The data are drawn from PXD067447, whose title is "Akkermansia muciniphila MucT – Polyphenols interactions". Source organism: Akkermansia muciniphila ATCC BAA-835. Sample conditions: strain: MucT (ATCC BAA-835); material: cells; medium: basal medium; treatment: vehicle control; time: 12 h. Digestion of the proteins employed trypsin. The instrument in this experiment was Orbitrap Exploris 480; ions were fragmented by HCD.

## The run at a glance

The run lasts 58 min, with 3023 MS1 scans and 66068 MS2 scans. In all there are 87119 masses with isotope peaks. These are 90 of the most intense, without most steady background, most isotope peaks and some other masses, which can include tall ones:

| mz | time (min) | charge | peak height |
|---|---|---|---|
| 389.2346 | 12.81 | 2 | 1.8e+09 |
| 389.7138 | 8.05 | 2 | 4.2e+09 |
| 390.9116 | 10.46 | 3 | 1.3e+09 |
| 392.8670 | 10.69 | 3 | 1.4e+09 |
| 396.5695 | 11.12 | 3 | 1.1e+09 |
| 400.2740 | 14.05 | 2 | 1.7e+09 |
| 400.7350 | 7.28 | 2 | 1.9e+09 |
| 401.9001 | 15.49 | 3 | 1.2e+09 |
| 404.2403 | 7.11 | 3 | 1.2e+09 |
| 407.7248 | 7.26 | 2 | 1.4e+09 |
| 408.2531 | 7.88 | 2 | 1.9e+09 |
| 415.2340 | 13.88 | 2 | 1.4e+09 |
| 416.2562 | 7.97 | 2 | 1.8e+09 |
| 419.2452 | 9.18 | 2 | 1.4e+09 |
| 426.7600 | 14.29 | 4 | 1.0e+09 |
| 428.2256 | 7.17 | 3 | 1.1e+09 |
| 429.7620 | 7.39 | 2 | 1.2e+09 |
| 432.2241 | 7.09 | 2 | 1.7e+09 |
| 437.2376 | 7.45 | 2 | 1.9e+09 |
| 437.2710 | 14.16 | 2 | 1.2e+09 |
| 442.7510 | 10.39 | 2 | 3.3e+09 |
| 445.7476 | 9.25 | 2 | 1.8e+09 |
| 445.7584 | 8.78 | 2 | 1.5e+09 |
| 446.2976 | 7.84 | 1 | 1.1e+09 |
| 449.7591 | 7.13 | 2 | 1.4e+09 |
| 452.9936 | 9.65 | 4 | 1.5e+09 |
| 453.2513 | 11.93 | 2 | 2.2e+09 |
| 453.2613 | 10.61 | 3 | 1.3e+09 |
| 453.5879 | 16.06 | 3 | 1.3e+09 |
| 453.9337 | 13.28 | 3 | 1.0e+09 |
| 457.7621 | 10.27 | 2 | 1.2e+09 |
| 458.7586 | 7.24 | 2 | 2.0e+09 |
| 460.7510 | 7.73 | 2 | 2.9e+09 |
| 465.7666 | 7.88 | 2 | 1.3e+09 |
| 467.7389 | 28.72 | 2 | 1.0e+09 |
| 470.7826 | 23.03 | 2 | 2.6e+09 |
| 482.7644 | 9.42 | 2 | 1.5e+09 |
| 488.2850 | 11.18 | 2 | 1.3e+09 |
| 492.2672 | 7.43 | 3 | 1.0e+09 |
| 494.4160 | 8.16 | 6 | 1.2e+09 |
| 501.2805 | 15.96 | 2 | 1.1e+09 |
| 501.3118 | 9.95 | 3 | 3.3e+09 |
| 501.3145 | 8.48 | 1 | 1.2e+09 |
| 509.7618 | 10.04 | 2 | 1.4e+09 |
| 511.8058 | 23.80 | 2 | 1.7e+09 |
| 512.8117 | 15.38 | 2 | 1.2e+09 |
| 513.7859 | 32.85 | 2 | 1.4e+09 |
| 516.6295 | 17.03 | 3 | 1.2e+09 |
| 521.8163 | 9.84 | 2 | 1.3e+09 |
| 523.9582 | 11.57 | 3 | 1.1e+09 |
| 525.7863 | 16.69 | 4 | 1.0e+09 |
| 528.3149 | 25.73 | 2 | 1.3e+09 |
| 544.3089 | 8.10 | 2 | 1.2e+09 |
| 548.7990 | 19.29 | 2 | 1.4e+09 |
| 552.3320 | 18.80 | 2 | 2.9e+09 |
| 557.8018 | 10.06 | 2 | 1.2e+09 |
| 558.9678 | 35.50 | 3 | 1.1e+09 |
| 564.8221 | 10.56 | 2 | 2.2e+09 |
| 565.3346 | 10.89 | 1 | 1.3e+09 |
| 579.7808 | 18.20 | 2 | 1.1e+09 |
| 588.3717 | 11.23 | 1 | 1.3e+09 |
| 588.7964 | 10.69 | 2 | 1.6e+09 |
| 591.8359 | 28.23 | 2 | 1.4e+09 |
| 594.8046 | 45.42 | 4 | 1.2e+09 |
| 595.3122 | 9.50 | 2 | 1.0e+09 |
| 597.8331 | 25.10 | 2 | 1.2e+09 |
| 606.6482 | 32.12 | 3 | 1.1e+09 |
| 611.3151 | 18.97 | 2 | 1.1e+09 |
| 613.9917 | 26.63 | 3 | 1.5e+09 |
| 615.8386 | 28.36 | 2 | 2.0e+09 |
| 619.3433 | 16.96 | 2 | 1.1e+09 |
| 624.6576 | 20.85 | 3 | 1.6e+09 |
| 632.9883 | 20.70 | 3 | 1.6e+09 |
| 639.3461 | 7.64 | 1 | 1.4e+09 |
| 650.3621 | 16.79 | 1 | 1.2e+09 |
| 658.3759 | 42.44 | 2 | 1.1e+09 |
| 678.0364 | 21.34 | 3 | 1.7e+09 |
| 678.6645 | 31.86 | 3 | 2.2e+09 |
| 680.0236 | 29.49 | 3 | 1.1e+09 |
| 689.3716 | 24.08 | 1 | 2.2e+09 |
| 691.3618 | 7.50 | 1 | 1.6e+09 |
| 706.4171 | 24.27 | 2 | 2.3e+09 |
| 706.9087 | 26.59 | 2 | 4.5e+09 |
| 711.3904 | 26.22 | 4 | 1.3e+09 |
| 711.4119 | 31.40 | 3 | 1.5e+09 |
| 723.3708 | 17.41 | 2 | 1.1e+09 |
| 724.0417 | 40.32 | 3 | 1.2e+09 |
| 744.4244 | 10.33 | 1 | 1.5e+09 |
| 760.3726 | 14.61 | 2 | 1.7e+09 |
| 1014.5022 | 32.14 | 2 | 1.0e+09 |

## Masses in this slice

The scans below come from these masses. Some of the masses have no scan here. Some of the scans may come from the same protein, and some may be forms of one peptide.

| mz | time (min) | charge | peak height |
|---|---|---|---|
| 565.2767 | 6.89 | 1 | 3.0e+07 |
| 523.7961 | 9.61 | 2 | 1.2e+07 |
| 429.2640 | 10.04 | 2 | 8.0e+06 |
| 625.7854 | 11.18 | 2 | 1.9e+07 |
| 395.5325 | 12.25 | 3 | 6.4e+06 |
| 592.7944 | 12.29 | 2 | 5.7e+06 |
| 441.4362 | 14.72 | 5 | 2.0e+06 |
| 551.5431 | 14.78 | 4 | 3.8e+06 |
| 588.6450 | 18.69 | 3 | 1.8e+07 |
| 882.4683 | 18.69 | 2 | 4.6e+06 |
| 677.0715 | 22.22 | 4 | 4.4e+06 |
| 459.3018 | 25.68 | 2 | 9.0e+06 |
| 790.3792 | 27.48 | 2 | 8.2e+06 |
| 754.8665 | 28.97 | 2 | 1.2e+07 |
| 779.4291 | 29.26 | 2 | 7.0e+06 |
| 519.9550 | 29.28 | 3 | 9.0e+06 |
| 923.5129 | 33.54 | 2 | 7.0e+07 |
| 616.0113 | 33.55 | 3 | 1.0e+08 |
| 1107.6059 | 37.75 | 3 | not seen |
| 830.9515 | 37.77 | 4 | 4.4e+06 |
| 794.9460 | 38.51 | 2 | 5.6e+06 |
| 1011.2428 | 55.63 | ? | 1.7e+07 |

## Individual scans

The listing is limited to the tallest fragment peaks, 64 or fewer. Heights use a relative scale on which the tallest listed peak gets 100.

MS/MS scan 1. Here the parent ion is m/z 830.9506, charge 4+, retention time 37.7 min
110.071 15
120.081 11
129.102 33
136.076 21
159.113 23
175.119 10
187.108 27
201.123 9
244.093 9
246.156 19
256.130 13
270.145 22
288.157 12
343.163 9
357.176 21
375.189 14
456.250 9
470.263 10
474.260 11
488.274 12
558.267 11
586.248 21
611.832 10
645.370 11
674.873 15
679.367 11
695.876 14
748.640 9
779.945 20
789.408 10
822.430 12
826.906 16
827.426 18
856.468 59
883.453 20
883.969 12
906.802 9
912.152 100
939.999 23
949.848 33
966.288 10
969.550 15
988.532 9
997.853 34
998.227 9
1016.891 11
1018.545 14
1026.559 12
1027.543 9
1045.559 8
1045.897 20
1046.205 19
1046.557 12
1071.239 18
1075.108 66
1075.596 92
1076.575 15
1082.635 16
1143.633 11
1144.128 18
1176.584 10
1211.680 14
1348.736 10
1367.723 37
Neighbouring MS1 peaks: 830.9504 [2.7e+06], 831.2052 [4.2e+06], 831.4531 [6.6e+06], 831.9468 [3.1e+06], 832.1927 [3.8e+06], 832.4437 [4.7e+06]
Possible identities:
- VSSSLLPTSYHPGIVSHPLHELLPEGIVWR [fairly confident]
Explained peaks: 110.071 imm H, 136.076 imm Y, 159.113 a2, 175.119 y1, 187.108 b2, 201.123 SL internal, 256.130 b3-H2O, 270.145 SSL-H2O internal, 288.157 SSL internal, 343.163 b4-H2O, 375.189 SSSL internal, 456.250 b5-H2O, 474.260 b5, 674.873 y11²⁺, 779.945 y13²⁺, 856.468 y7, 912.152 y24³⁺, 949.848 y25³⁺, 969.550 y8, 1045.559 y28³⁺, 1045.897 y28³⁺ M+1, 1046.557 b20-H2O²⁺, 1075.108 y19²⁺, 1082.635 y9, 1143.633 y20²⁺, 1144.128 y20²⁺ M+1, 1211.680 y10, 1348.736 y11, 1367.723 y24²⁺

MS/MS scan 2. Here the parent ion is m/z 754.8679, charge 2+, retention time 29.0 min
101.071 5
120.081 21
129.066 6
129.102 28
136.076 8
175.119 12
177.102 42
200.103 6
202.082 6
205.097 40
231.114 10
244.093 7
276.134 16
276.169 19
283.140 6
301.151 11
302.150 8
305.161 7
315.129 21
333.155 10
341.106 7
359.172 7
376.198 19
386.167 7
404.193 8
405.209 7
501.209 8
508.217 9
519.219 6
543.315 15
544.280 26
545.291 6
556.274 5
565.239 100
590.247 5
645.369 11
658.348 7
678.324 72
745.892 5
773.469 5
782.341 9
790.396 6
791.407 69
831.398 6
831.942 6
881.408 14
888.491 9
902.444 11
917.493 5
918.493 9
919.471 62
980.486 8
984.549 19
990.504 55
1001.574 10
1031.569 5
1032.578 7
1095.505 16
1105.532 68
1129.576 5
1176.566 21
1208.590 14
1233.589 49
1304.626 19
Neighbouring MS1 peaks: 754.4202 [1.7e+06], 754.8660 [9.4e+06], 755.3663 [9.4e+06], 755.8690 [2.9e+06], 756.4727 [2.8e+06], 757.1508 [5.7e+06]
Possible identities:
- GFAGADAQLIGCETR [fairly confident]
Explained peaks: 101.071 imm Q, 120.081 imm F, 129.066 AG internal, 175.119 y1, 177.102 a2, 200.103 AQ internal, 205.097 b2, 244.093 GAD internal, 276.134 b3, 276.169 y2, 305.161 a4, 315.129 DAQ internal, 333.155 b4, 376.198 a5, 386.167 ADAQ internal, 404.193 b5, 405.209 y3, 501.209 b6-H2O, 508.217 y4, 519.219 b6, 565.239 y5, 678.324 y6, 791.407 y7, 831.398 b9, 902.444 y8-NH3, 919.471 y8, 990.504 y9, 1105.532 y10, 1176.566 y11, 1233.589 y12, 1304.626 y13

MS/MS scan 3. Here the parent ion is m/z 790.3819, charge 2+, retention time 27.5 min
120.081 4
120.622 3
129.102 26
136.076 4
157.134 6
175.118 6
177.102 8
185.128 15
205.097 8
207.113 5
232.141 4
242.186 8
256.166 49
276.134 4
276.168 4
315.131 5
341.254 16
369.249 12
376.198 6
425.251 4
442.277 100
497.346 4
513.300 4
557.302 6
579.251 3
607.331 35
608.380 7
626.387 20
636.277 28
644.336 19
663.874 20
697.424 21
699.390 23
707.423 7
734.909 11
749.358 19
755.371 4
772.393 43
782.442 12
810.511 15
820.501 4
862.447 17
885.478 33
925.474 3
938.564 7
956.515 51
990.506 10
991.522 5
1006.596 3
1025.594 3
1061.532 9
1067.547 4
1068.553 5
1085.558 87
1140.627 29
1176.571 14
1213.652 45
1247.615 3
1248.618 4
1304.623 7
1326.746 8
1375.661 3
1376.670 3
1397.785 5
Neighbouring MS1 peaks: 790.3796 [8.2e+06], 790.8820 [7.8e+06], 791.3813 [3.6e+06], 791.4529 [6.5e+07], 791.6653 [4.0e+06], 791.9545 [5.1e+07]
Relative to scan 2, the neutral mass is about 71.03 Da heavier. Recurring here: that scan's b2, b3, y1 and y2. Shifted by that mass: scan 2's y4 to 579.251, y5 to 636.277, y6 to 749.358, y7 to 862.447, y8 to 990.506.
Possible identities:
- GFAGADAQLIGC(pam)ETR [leaning]
Explained peaks: 120.081 imm F, 175.118 y1, 177.102 a2, 205.097 b2, 276.134 b3, 276.168 y2, 579.251 y4, 636.277 y5, 749.358 y6, 862.447 y7, 990.506 y8, 1061.532 y9, 1176.571 y10, 1247.615 y11, 1248.618 y11 M+1, 1304.623 y12, 1375.661 y13, 1376.670 y13 M+1

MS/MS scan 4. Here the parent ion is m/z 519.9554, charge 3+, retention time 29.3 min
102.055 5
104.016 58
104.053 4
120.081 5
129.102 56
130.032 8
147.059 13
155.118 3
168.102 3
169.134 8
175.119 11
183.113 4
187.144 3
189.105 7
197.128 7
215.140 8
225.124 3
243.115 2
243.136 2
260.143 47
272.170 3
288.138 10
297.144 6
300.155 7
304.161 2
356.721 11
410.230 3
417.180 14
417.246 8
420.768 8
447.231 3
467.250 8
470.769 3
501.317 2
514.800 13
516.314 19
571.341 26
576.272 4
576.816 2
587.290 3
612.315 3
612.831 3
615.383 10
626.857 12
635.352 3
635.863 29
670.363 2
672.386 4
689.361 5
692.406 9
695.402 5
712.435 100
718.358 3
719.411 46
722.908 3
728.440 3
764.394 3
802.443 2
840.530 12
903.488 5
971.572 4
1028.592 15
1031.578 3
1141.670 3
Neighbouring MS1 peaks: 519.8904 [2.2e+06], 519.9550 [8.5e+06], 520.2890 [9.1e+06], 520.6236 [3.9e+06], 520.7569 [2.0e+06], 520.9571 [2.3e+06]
Possible identities:
- C(pam)LELGMKPVVLER [fairly confident]
Explained peaks: 102.055 imm E, 104.053 imm M, 147.059 a1, 169.134 PV-CO internal, 175.119 y1, 197.128 PV internal, 215.140 LE-CO internal, 225.124 LE-H2O internal, 243.136 LE internal, 260.143 a2, 288.138 b2, 300.155 ELG internal, 304.161 y2, 356.721 y6²⁺, 417.180 b3, 417.246 y3, 420.768 y7²⁺, 514.800 y9²⁺, 516.314 y4, 571.341 y10²⁺, 587.290 b5, 615.383 y5, 626.857 y11-H2O²⁺, 635.863 y11²⁺, 692.406 y12²⁺, 695.402 y6-NH3, 712.435 y6, 840.530 y7, 971.572 y8, 1028.592 y9, 1141.670 y10

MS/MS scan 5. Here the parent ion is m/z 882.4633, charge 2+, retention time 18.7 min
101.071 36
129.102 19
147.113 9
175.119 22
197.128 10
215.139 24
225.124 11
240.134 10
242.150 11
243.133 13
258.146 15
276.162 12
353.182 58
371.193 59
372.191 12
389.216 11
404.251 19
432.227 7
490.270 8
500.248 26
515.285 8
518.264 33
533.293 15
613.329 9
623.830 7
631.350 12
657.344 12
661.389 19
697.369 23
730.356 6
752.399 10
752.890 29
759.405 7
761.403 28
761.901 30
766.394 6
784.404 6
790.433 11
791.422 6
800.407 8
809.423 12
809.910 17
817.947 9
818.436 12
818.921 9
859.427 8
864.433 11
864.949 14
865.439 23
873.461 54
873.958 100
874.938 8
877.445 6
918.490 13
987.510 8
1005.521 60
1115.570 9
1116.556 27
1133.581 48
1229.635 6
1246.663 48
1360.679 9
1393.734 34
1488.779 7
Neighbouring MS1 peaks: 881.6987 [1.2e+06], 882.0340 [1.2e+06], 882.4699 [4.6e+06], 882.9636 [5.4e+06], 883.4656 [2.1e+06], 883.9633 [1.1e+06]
Possible identities:
- ELQFLQSQEKEKEK [confident]
Explained peaks: 101.071 imm Q, 129.102 y1-H2O, 147.113 y1, 215.139 a2, 225.124 b2-H2O, 242.150 LQ internal, 243.133 b2, 258.146 y2-H2O, 353.182 b3-H2O, 371.193 b3, 404.251 y3, 490.270 a4, 500.248 b4-H2O, 515.285 y4-H2O, 518.264 b4, 533.293 y4, 613.329 b5-H2O, 623.830 y10²⁺, 631.350 b5, 661.389 y5, 697.369 y11²⁺, 752.399 y12-H2O²⁺, 752.890 y12-NH3²⁺, 759.405 b6, 761.403 y12²⁺, 761.901 y12²⁺ M+1, 790.433 y6, 800.407 b13-H2O²⁺, 817.947 y13²⁺, 873.461 p-H2O²⁺, 873.958 p-NH3²⁺, 918.490 y7, 987.510 y8-H2O, 1005.521 y8, 1115.570 y9-H2O, 1116.556 y9-NH3, 1133.581 y9, 1229.635 y10-NH3, 1246.663 y10, 1360.679 b11, 1393.734 y11, 1488.779 b12

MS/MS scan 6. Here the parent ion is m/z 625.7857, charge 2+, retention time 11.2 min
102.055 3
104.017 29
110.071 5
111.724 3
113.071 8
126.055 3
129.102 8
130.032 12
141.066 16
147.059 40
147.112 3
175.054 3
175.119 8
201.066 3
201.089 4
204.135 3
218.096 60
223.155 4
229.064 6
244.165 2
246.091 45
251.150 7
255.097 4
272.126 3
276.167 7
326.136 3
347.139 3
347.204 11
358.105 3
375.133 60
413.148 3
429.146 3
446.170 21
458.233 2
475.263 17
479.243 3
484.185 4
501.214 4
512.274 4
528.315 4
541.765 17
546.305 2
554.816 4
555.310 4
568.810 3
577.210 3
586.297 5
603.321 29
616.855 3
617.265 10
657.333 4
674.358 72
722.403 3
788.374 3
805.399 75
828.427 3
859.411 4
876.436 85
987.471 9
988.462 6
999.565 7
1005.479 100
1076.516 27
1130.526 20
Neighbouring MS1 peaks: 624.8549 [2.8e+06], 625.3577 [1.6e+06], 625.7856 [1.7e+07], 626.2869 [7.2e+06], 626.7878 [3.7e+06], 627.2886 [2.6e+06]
Possible identities:
- C(pam)AEAMAQQATR [fairly confident]
Explained peaks: 102.055 imm E, 147.059 a1, 175.119 y1, 201.089 AE internal, 218.096 a2, 246.091 b2, 272.126 AEA internal, 276.167 y2, 347.139 a3, 347.204 y3, 375.133 b3, 446.170 b4, 458.233 y4-NH3, 475.263 y4, 577.210 b5, 586.297 y5-NH3, 603.321 y5, 657.333 y6-NH3, 674.358 y6, 788.374 y7-NH3, 805.399 y7, 859.411 y8-NH3, 876.436 y8, 987.471 y9-H2O, 1005.479 y9, 1076.516 y10

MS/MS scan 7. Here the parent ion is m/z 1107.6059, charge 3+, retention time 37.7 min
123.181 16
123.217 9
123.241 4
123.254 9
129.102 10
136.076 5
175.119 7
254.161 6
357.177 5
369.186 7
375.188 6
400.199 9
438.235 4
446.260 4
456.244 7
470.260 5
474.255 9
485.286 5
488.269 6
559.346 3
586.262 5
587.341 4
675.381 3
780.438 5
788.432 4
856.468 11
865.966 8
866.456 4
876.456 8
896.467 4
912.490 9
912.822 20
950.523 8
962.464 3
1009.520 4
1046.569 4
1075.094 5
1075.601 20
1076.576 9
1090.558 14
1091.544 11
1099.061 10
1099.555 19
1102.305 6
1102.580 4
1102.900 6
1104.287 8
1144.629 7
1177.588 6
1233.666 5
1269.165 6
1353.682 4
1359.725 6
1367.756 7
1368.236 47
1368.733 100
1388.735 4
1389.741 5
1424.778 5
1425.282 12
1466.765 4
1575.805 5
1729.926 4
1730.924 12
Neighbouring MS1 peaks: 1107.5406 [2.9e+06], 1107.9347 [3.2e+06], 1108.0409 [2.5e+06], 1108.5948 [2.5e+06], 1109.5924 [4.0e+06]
Same neutral mass as scan 1, at another charge and at about the same time. The peaks in common include that scan's b5, y1, y7 and y19²⁺.
Possible identities:
- VSSSLLPTSYHPGIVSHPLHELLPEGIVWR [tentative]
Explained peaks: 136.076 imm Y, 175.119 y1, 446.260 a5, 456.244 b5-H2O, 474.255 b5, 485.286 y8²⁺, 559.346 a6, 587.341 b6, 856.468 y7, 1075.094 y19²⁺

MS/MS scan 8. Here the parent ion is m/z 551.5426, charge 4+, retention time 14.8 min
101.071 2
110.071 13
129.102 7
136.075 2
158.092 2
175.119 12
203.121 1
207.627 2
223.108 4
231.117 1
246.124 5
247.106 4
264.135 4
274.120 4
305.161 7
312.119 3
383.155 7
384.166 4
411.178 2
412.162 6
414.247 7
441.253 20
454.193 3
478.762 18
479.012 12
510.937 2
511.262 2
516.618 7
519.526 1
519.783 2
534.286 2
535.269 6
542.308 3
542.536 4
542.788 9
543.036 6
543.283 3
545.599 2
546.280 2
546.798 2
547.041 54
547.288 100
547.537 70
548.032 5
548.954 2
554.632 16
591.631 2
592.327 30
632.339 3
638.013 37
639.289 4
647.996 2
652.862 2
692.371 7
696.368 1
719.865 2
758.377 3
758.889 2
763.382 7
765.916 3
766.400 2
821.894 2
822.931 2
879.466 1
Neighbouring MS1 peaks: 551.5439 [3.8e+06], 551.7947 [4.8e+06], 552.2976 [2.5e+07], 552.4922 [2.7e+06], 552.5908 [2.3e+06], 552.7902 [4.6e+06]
Possible identities:
- QYHLNPEQRRPEQLPAAR [fairly confident]
Explained peaks: 101.071 a1, 110.071 imm H, 136.075 imm Y, 158.092 y1-NH3, 175.119 y1, 207.627 y4²⁺, 264.135 a2, 274.120 b2-H2O, 411.178 b3-H2O, 412.162 b3-NH3, 414.247 y4, 478.762 y16⁴⁺, 479.012 y16⁴⁺ M+1, 511.262 PEQR internal, 516.618 y13³⁺, 519.526 y17⁴⁺, 547.041 p-H2O⁴⁺, 547.288 p-NH3⁴⁺, 547.537 p-NH3⁴⁺ M+1, 554.632 y14³⁺, 592.327 y15³⁺, 638.013 y16³⁺, 639.289 b5-NH3, 652.862 y11-NH3²⁺, 692.371 y17³⁺, 765.916 y13-NH3²⁺, 822.931 y14-NH3²⁺, 879.466 y15-NH3²⁺

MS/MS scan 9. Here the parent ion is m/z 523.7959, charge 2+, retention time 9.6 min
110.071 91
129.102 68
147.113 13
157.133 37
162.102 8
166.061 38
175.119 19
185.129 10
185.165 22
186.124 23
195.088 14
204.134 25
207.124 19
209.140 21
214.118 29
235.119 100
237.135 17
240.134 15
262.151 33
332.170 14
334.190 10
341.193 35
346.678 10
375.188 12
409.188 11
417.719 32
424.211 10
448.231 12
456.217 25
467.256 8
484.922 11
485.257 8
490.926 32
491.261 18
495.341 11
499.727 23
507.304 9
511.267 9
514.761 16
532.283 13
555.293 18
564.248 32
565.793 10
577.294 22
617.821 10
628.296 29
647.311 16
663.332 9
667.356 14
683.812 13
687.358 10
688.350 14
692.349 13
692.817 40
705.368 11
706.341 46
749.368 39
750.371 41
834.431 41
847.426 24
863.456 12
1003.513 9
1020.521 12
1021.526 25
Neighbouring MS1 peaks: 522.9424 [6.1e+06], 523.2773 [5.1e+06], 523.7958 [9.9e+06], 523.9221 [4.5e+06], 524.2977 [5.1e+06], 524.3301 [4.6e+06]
Possible identities:
- LVKESIDSR [confident]
Explained peaks: 175.119 y1, 185.165 a2, 262.151 y2, 417.719 y7²⁺, 467.256 y8²⁺, 577.294 y5, 706.341 y6, 834.431 y7

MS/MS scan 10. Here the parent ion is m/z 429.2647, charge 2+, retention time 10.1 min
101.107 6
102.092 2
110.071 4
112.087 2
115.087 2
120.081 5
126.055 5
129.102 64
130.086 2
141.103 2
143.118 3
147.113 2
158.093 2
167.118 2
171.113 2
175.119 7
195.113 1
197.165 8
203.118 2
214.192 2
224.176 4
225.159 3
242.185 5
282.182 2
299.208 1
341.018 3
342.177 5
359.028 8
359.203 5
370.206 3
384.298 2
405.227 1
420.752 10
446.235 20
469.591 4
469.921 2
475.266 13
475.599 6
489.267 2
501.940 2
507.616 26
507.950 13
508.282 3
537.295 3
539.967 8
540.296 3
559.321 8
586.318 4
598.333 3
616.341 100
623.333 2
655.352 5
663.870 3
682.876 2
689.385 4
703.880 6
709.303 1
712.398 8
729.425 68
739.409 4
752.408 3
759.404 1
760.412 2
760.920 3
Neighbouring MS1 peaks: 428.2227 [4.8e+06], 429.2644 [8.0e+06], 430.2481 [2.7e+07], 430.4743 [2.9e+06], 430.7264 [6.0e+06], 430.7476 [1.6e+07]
Possible identities:
- KLGISPSR [confident]
Explained peaks: 101.107 a1, 112.087 imm R-NH3, 143.118 LG-CO internal, 158.093 y1-NH3, 171.113 LG internal, 175.119 y1, 214.192 a2, 224.176 b2-H2O, 225.159 b2-NH3, 242.185 b2, 282.182 b3-NH3, 299.208 b3, 342.177 y3-NH3, 359.203 y3, 420.752 p-NH3²⁺, 446.235 y4, 559.321 y5, 598.333 y6-H2O, 616.341 y6, 712.398 y7-NH3, 729.425 y7

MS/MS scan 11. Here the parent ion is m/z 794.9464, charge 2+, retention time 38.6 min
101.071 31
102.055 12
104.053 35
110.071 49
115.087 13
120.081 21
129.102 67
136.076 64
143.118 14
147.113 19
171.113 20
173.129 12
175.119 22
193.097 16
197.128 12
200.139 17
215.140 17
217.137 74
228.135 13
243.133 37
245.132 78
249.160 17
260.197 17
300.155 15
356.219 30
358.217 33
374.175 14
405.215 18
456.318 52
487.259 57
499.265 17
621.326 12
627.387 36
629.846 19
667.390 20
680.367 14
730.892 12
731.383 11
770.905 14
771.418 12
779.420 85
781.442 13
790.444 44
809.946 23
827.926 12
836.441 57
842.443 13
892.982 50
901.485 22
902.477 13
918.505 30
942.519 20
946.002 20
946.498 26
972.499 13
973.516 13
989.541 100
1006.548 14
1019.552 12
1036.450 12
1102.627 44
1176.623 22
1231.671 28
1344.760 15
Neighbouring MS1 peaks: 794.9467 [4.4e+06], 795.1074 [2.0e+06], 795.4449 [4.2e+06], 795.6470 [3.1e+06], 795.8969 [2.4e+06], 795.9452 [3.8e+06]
Possible identities:
- MLLEIAQYGNPVLK [confident]
Explained peaks: 101.071 imm Q, 102.055 imm E, 104.053 imm M, 129.102 y1-H2O, 136.076 imm Y, 147.113 y1, 197.128 PV internal, 215.140 LE-CO internal, 217.137 a2, 243.133 LE internal, 245.132 b2, 260.197 y2, 356.219 LLE internal, 358.217 b3, 456.318 y4, 487.259 b4, 627.387 y6, 790.444 y7, 901.485 y8-NH3, 918.505 y8, 989.541 y9, 1102.627 y10, 1231.671 y11, 1344.760 y12

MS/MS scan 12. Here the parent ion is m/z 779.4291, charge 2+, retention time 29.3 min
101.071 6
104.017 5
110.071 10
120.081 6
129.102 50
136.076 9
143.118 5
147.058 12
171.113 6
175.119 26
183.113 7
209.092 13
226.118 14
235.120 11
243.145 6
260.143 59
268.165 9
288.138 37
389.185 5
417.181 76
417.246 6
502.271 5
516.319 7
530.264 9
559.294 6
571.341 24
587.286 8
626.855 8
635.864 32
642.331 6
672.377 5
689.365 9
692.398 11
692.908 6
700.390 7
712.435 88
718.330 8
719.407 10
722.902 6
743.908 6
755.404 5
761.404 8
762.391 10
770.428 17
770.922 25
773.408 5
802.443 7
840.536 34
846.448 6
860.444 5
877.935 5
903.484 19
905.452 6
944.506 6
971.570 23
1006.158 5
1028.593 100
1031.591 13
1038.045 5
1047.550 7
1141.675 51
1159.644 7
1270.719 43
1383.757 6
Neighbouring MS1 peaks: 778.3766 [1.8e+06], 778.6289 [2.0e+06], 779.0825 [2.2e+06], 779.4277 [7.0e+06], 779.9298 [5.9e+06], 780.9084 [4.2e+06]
Same neutral mass as scan 4, at another charge and at about the same time. Shared peaks include that scan's y4, y6, y7, y8, y9, y10, y10²⁺ and y11²⁺.
Possible identities:
- C(pam)LELGMKPVVLER [leaning]
Explained peaks: 143.118 LG-CO internal, 147.058 a1, 171.113 LG internal, 175.119 y1, 260.143 a2, 288.138 b2, 389.185 a3, 417.181 b3, 417.246 y3, 502.271 a4, 516.319 y4, 530.264 b4, 559.294 a5, 571.341 y10²⁺, 587.286 b5, 626.855 y11-H2O²⁺, 635.864 y11²⁺, 712.435 y6, 718.330 b6, 770.428 p-H2O²⁺, 770.922 p-NH3²⁺, 840.536 y7, 971.570 y8, 1028.593 y9, 1141.675 y10, 1270.719 y11

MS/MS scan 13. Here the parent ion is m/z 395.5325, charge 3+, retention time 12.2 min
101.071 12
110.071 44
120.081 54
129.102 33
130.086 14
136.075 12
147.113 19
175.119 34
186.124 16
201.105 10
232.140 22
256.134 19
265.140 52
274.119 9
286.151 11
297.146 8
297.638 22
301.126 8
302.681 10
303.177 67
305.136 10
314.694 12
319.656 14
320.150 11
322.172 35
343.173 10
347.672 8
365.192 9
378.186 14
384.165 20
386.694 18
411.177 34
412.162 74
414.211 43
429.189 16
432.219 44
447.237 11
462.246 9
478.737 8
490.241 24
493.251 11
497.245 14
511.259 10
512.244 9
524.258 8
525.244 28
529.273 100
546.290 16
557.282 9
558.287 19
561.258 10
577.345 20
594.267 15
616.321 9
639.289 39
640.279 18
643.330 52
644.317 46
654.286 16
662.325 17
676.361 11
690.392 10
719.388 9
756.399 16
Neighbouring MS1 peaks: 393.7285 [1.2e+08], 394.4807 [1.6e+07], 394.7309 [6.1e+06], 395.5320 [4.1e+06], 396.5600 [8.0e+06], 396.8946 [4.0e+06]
Possible identities:
- QYHLNPEQR [confident]
Explained peaks: 101.071 a1, 110.071 imm H, 136.075 imm Y, 175.119 y1, 256.134 y4-H2O²⁺, 265.140 y4²⁺, 274.119 b2-H2O, 286.151 y2-NH3, 303.177 y2, 319.656 b5-H2O²⁺, 320.150 b5-NH3²⁺, 365.192 HLN internal, 411.177 b3-H2O, 412.162 b3-NH3, 414.211 y3-H2O, 429.189 b3, 432.219 y3, 447.237 y7²⁺, 462.246 HLNP internal, 511.259 y4-H2O, 512.244 y4-NH3, 524.258 b4-H2O, 525.244 b4-NH3, 529.273 y4, 639.289 b5-NH3, 756.399 y6

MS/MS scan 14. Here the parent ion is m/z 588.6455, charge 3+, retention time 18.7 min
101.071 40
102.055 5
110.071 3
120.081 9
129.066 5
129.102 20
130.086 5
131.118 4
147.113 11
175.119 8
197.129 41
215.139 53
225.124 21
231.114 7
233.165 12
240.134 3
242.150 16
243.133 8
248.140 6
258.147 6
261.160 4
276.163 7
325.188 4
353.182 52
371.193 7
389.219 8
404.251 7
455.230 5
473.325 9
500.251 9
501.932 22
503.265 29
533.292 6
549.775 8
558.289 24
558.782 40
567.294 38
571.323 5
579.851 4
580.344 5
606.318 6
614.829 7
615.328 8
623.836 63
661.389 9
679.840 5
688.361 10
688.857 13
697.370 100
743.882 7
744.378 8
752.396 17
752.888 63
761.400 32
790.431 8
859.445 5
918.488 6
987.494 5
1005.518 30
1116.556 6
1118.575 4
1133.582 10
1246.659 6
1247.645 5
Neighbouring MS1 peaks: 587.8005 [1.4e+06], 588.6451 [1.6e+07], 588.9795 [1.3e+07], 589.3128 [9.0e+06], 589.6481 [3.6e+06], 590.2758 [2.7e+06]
Same neutral mass as scan 5, in a different charge state and at about the same time. Shared peaks include scan 5's y6, y7, y8, y9, y10, y10²⁺, y11²⁺ and y12²⁺.
Possible identities:
- ELQFLQSQEKEKEK [confident]
Explained peaks: 101.071 imm Q, 102.055 a1, 120.081 imm F, 129.102 y1-H2O, 130.086 y1-NH3, 147.113 y1, 215.139 a2, 225.124 b2-H2O, 233.165 FL-CO internal, 242.150 LQ internal, 243.133 b2, 258.147 y2-H2O, 261.160 FL internal, 353.182 b3-H2O, 371.193 b3, 389.219 LQF internal, 404.251 y3, 500.251 b4-H2O, 503.265 y8²⁺, 533.292 y4, 558.289 y9-H2O²⁺, 558.782 y9-NH3²⁺, 567.294 y9²⁺, 614.829 y10-H2O²⁺, 615.328 y10-NH3²⁺, 623.836 y10²⁺, 661.389 y5, 688.361 y11-H2O²⁺, 688.857 y11-NH3²⁺, 697.370 y11²⁺, 752.396 y12-H2O²⁺, 752.888 y12-NH3²⁺, 761.400 y12²⁺, 790.431 y6, 918.488 y7, 1005.518 y8, 1116.556 y9-NH3, 1133.582 y9, 1246.659 y10

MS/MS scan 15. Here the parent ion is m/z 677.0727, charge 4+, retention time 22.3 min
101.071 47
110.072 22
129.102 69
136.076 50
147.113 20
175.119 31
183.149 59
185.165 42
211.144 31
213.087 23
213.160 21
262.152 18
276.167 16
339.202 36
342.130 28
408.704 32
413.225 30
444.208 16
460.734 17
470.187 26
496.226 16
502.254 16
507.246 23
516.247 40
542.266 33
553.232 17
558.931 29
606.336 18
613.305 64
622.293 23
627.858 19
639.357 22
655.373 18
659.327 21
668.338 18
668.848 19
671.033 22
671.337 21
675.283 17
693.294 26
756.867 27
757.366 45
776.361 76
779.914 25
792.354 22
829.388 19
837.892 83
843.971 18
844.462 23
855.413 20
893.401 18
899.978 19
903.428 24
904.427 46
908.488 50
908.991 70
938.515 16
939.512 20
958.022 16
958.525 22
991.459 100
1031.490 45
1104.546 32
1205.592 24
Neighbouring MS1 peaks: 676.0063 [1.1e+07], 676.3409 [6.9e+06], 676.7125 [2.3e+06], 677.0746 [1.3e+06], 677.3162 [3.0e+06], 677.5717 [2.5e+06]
Possible identities:
- PLQPHNESQPDEQTLSQYAEHTR [confident]
Explained peaks: 101.071 imm Q, 110.072 imm H, 136.076 imm Y, 175.119 y1, 183.149 a2, 211.144 b2, 213.087 PD internal, 276.167 y2, 339.202 b3, 342.130 PDE internal, 408.704 b7²⁺, 413.225 y3, 444.208 y7-NH3²⁺, 470.187 QPDE internal, 507.246 b9-H2O²⁺, 516.247 b9²⁺, 542.266 y4, 558.931 y14³⁺, 613.305 y5, 622.293 b11²⁺, 693.294 PHNESQ internal, 776.361 y6, 792.354 b14-H2O²⁺, 837.892 y14²⁺, 893.401 y15-NH3²⁺, 903.428 b8, 904.427 y7, 991.459 y8, 1031.490 b9, 1104.546 y9, 1205.592 y10

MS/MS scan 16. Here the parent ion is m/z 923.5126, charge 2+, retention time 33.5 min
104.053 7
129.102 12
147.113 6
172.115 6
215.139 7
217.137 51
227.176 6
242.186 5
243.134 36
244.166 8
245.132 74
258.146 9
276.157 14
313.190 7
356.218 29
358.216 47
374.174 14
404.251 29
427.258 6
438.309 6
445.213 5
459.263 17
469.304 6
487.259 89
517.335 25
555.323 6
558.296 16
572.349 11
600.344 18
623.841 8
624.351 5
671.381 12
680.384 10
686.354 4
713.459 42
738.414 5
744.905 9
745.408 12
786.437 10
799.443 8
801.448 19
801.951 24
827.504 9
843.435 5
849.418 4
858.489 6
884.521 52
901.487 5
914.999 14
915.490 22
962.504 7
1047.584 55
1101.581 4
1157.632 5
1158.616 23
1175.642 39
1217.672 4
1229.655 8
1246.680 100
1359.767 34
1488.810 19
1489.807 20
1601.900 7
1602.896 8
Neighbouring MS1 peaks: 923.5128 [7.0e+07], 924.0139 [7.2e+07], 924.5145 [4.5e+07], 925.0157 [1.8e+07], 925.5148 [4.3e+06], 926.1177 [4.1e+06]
Against scan 11, the neutral mass is about 257.13 Da heavier. The peaks in common include scan 11's b2, b3, b4 and y1. Moved by the same mass: that scan's y2 to 517.335 (y4 here), y4 to 713.459 (y6 here), y6 to 884.521 (y8 here), y7 to 1047.584 (y9 here), y8 to 1175.642 (y10 here).
Possible identities:
- MLLEIAQYGNPVLKEK [confident]
Explained peaks: 104.053 imm M, 129.102 y1-H2O, 147.113 y1, 215.139 LE-CO internal, 217.137 a2, 227.176 LL internal, 242.186 LK internal, 243.134 LE internal, 245.132 b2, 258.146 y2-H2O, 276.157 y2, 313.190 IAQ internal, 356.218 LLE internal, 358.216 b3, 404.251 y3, 427.258 LEIA internal, 438.309 PVLK internal, 459.263 a4, 469.304 LLEI internal, 487.259 b4, 517.335 y4, 572.349 a5, 600.344 b5, 623.841 y11²⁺, 671.381 b6, 680.384 y12²⁺, 713.459 y6, 744.905 y13²⁺, 745.408 y13²⁺ M+1, 799.443 b7, 801.448 y14²⁺, 801.951 y14²⁺ M+1, 827.504 y7, 884.521 y8, 914.999 p-NH3²⁺, 962.504 b8, 1047.584 y9, 1157.632 y10-H2O, 1158.616 y10-NH3, 1175.642 y10, 1229.655 y11-NH3, 1246.680 y11, 1359.767 y12, 1488.810 y13, 1489.807 y13 M+1, 1601.900 y14, 1602.896 y14 M+1

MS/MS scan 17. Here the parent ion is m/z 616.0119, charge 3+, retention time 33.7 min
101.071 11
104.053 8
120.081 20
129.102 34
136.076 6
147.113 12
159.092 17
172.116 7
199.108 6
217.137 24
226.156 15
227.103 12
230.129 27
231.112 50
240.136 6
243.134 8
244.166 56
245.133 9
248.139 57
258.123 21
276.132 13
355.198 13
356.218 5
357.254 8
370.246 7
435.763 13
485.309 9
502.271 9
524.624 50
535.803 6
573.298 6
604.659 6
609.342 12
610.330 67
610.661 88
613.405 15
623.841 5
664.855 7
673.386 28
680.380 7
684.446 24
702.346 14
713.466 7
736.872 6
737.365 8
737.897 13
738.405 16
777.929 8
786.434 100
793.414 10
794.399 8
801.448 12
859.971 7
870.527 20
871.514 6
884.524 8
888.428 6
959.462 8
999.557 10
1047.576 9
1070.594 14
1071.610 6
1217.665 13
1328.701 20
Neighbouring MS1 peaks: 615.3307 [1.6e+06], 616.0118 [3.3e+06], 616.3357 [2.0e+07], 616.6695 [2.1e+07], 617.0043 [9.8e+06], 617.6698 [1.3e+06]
Same neutral mass as scan 16, in a different charge state and at about the same time. Shared peaks include that scan's b2, y1, y6, y8, y9, y11²⁺, y12²⁺ and y14²⁺.
Possible identities:
- MLLEIAQYGNPVLKEK [fairly confident]
Explained peaks: 101.071 imm Q, 104.053 imm M, 129.102 y1-H2O, 136.076 imm Y, 147.113 y1, 217.137 a2, 245.133 b2, 610.330 p-NH3³⁺, 610.661 p-NH3³⁺ M+1, 623.841 y11²⁺, 680.380 y12²⁺, 713.466 y6, 801.448 y14²⁺, 884.524 y8, 1047.576 y9
Probable co-eluting peptide: QFPEKFAEWAKQLPK, charge 3, m/z 616.34; its peaks: 244.166 y2, 276.132 b2, 485.309 y4, 613.405 y5, 999.557 y8, 1070.594 y9, 1217.665 y10

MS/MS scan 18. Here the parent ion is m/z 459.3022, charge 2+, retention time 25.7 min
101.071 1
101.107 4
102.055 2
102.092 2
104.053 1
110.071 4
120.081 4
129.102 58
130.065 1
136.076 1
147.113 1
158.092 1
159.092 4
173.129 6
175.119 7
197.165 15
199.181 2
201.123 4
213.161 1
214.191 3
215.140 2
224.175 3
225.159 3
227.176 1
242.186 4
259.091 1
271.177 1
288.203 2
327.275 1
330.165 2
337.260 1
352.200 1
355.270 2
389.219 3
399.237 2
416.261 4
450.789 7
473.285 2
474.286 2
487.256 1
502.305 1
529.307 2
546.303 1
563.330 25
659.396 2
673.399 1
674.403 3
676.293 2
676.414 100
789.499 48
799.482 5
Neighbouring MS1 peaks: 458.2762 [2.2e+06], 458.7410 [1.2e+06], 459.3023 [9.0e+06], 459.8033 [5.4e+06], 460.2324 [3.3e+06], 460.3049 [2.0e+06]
Possible identities:
- KILFQLR [confident]
Explained peaks: 101.071 imm Q, 101.107 a1, 120.081 imm F, 158.092 y1-NH3, 175.119 y1, 199.181 IL-CO internal, 214.191 a2, 224.175 b2-H2O, 225.159 b2-NH3, 227.176 IL internal, 242.186 b2, 271.177 y2-NH3, 288.203 y2, 327.275 a3, 337.260 b3-H2O, 355.270 b3, 389.219 LFQ internal, 399.237 y3-NH3, 416.261 y3, 450.789 p-NH3²⁺, 502.305 ILFQ internal, 546.303 y4-NH3, 563.330 y4, 676.414 y5, 789.499 y6

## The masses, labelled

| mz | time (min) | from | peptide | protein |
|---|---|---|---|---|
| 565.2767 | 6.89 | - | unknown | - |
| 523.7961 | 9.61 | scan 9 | LVKESIDSR | FAD dependent oxidoreductase (B2ULR7) |
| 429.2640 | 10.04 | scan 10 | KLGISPSR | FAD dependent oxidoreductase (B2ULR7) |
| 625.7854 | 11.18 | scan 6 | C(pam)AEAMAQQATR | FAD dependent oxidoreductase (B2ULR7) |
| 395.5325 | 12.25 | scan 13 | QYHLNPEQR | FAD dependent oxidoreductase (B2ULR7) |
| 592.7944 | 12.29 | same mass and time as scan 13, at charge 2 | QYHLNPEQR | FAD dependent oxidoreductase (B2ULR7) |
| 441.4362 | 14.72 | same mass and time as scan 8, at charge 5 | QYHLNPEQRRPEQLPAAR | FAD dependent oxidoreductase (B2ULR7) |
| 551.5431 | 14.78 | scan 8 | QYHLNPEQRRPEQLPAAR | FAD dependent oxidoreductase (B2ULR7) |
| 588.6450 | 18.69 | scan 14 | ELQFLQSQEKEKEK | RNA polymerase, sigma-24 subunit, ECF subfamily (B2ULF1) |
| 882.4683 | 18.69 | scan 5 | ELQFLQSQEKEKEK | RNA polymerase, sigma-24 subunit, ECF subfamily (B2ULF1) |
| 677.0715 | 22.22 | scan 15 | PLQPHNESQPDEQTLSQYAEHTR | RNA polymerase, sigma-24 subunit, ECF subfamily (B2ULF1) |
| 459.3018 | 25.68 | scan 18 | KILFQLR | FAD dependent oxidoreductase (B2ULR7) |
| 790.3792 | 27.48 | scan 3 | GFAGADAQLIGC(pam)ETR (uncertain) | FAD dependent oxidoreductase (B2ULR7), if the peptide is right |
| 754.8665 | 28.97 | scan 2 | GFAGADAQLIGCETR | FAD dependent oxidoreductase (B2ULR7) |
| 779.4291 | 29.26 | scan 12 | C(pam)LELGMKPVVLER (uncertain) | FAD dependent oxidoreductase (B2ULR7), if the peptide is right |
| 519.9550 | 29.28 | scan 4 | C(pam)LELGMKPVVLER | FAD dependent oxidoreductase (B2ULR7) |
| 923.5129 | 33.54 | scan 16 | MLLEIAQYGNPVLKEK | def |
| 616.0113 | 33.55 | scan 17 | MLLEIAQYGNPVLKEK | def |
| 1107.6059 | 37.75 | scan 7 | VSSSLLPTSYHPGIVSHPLHELLPEGIVWR (uncertain) | FAD dependent oxidoreductase (B2ULR7), if the peptide is right |
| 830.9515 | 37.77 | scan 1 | VSSSLLPTSYHPGIVSHPLHELLPEGIVWR | FAD dependent oxidoreductase (B2ULR7) |
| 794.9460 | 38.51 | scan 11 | MLLEIAQYGNPVLK | def |
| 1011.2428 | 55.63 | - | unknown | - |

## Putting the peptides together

- Scans 1, 2, 4, 6, 8, 9, 10, 13 and 18: 9 peptides of FAD dependent oxidoreductase (Amuc_0116, B2ULR7). These scans cover residues 31-38, 44-52, 55-61, 106-118, 294-311, 418-447, 461-475 and 520-530 of its 530 residues. Scans 3, 7 and 12 may belong here too.
- Scans 5, 14 and 15: 2 peptides of RNA polymerase, sigma-24 subunit, ECF subfamily (Amuc_1517, B2ULF1). These scans cover residues 5-27 and 215-228 of its 228 residues.
- Scans 11, 16 and 17: 2 peptides of Peptide deformylase (def, B2UN70). These scans cover residues 1-16 of its 182 residues.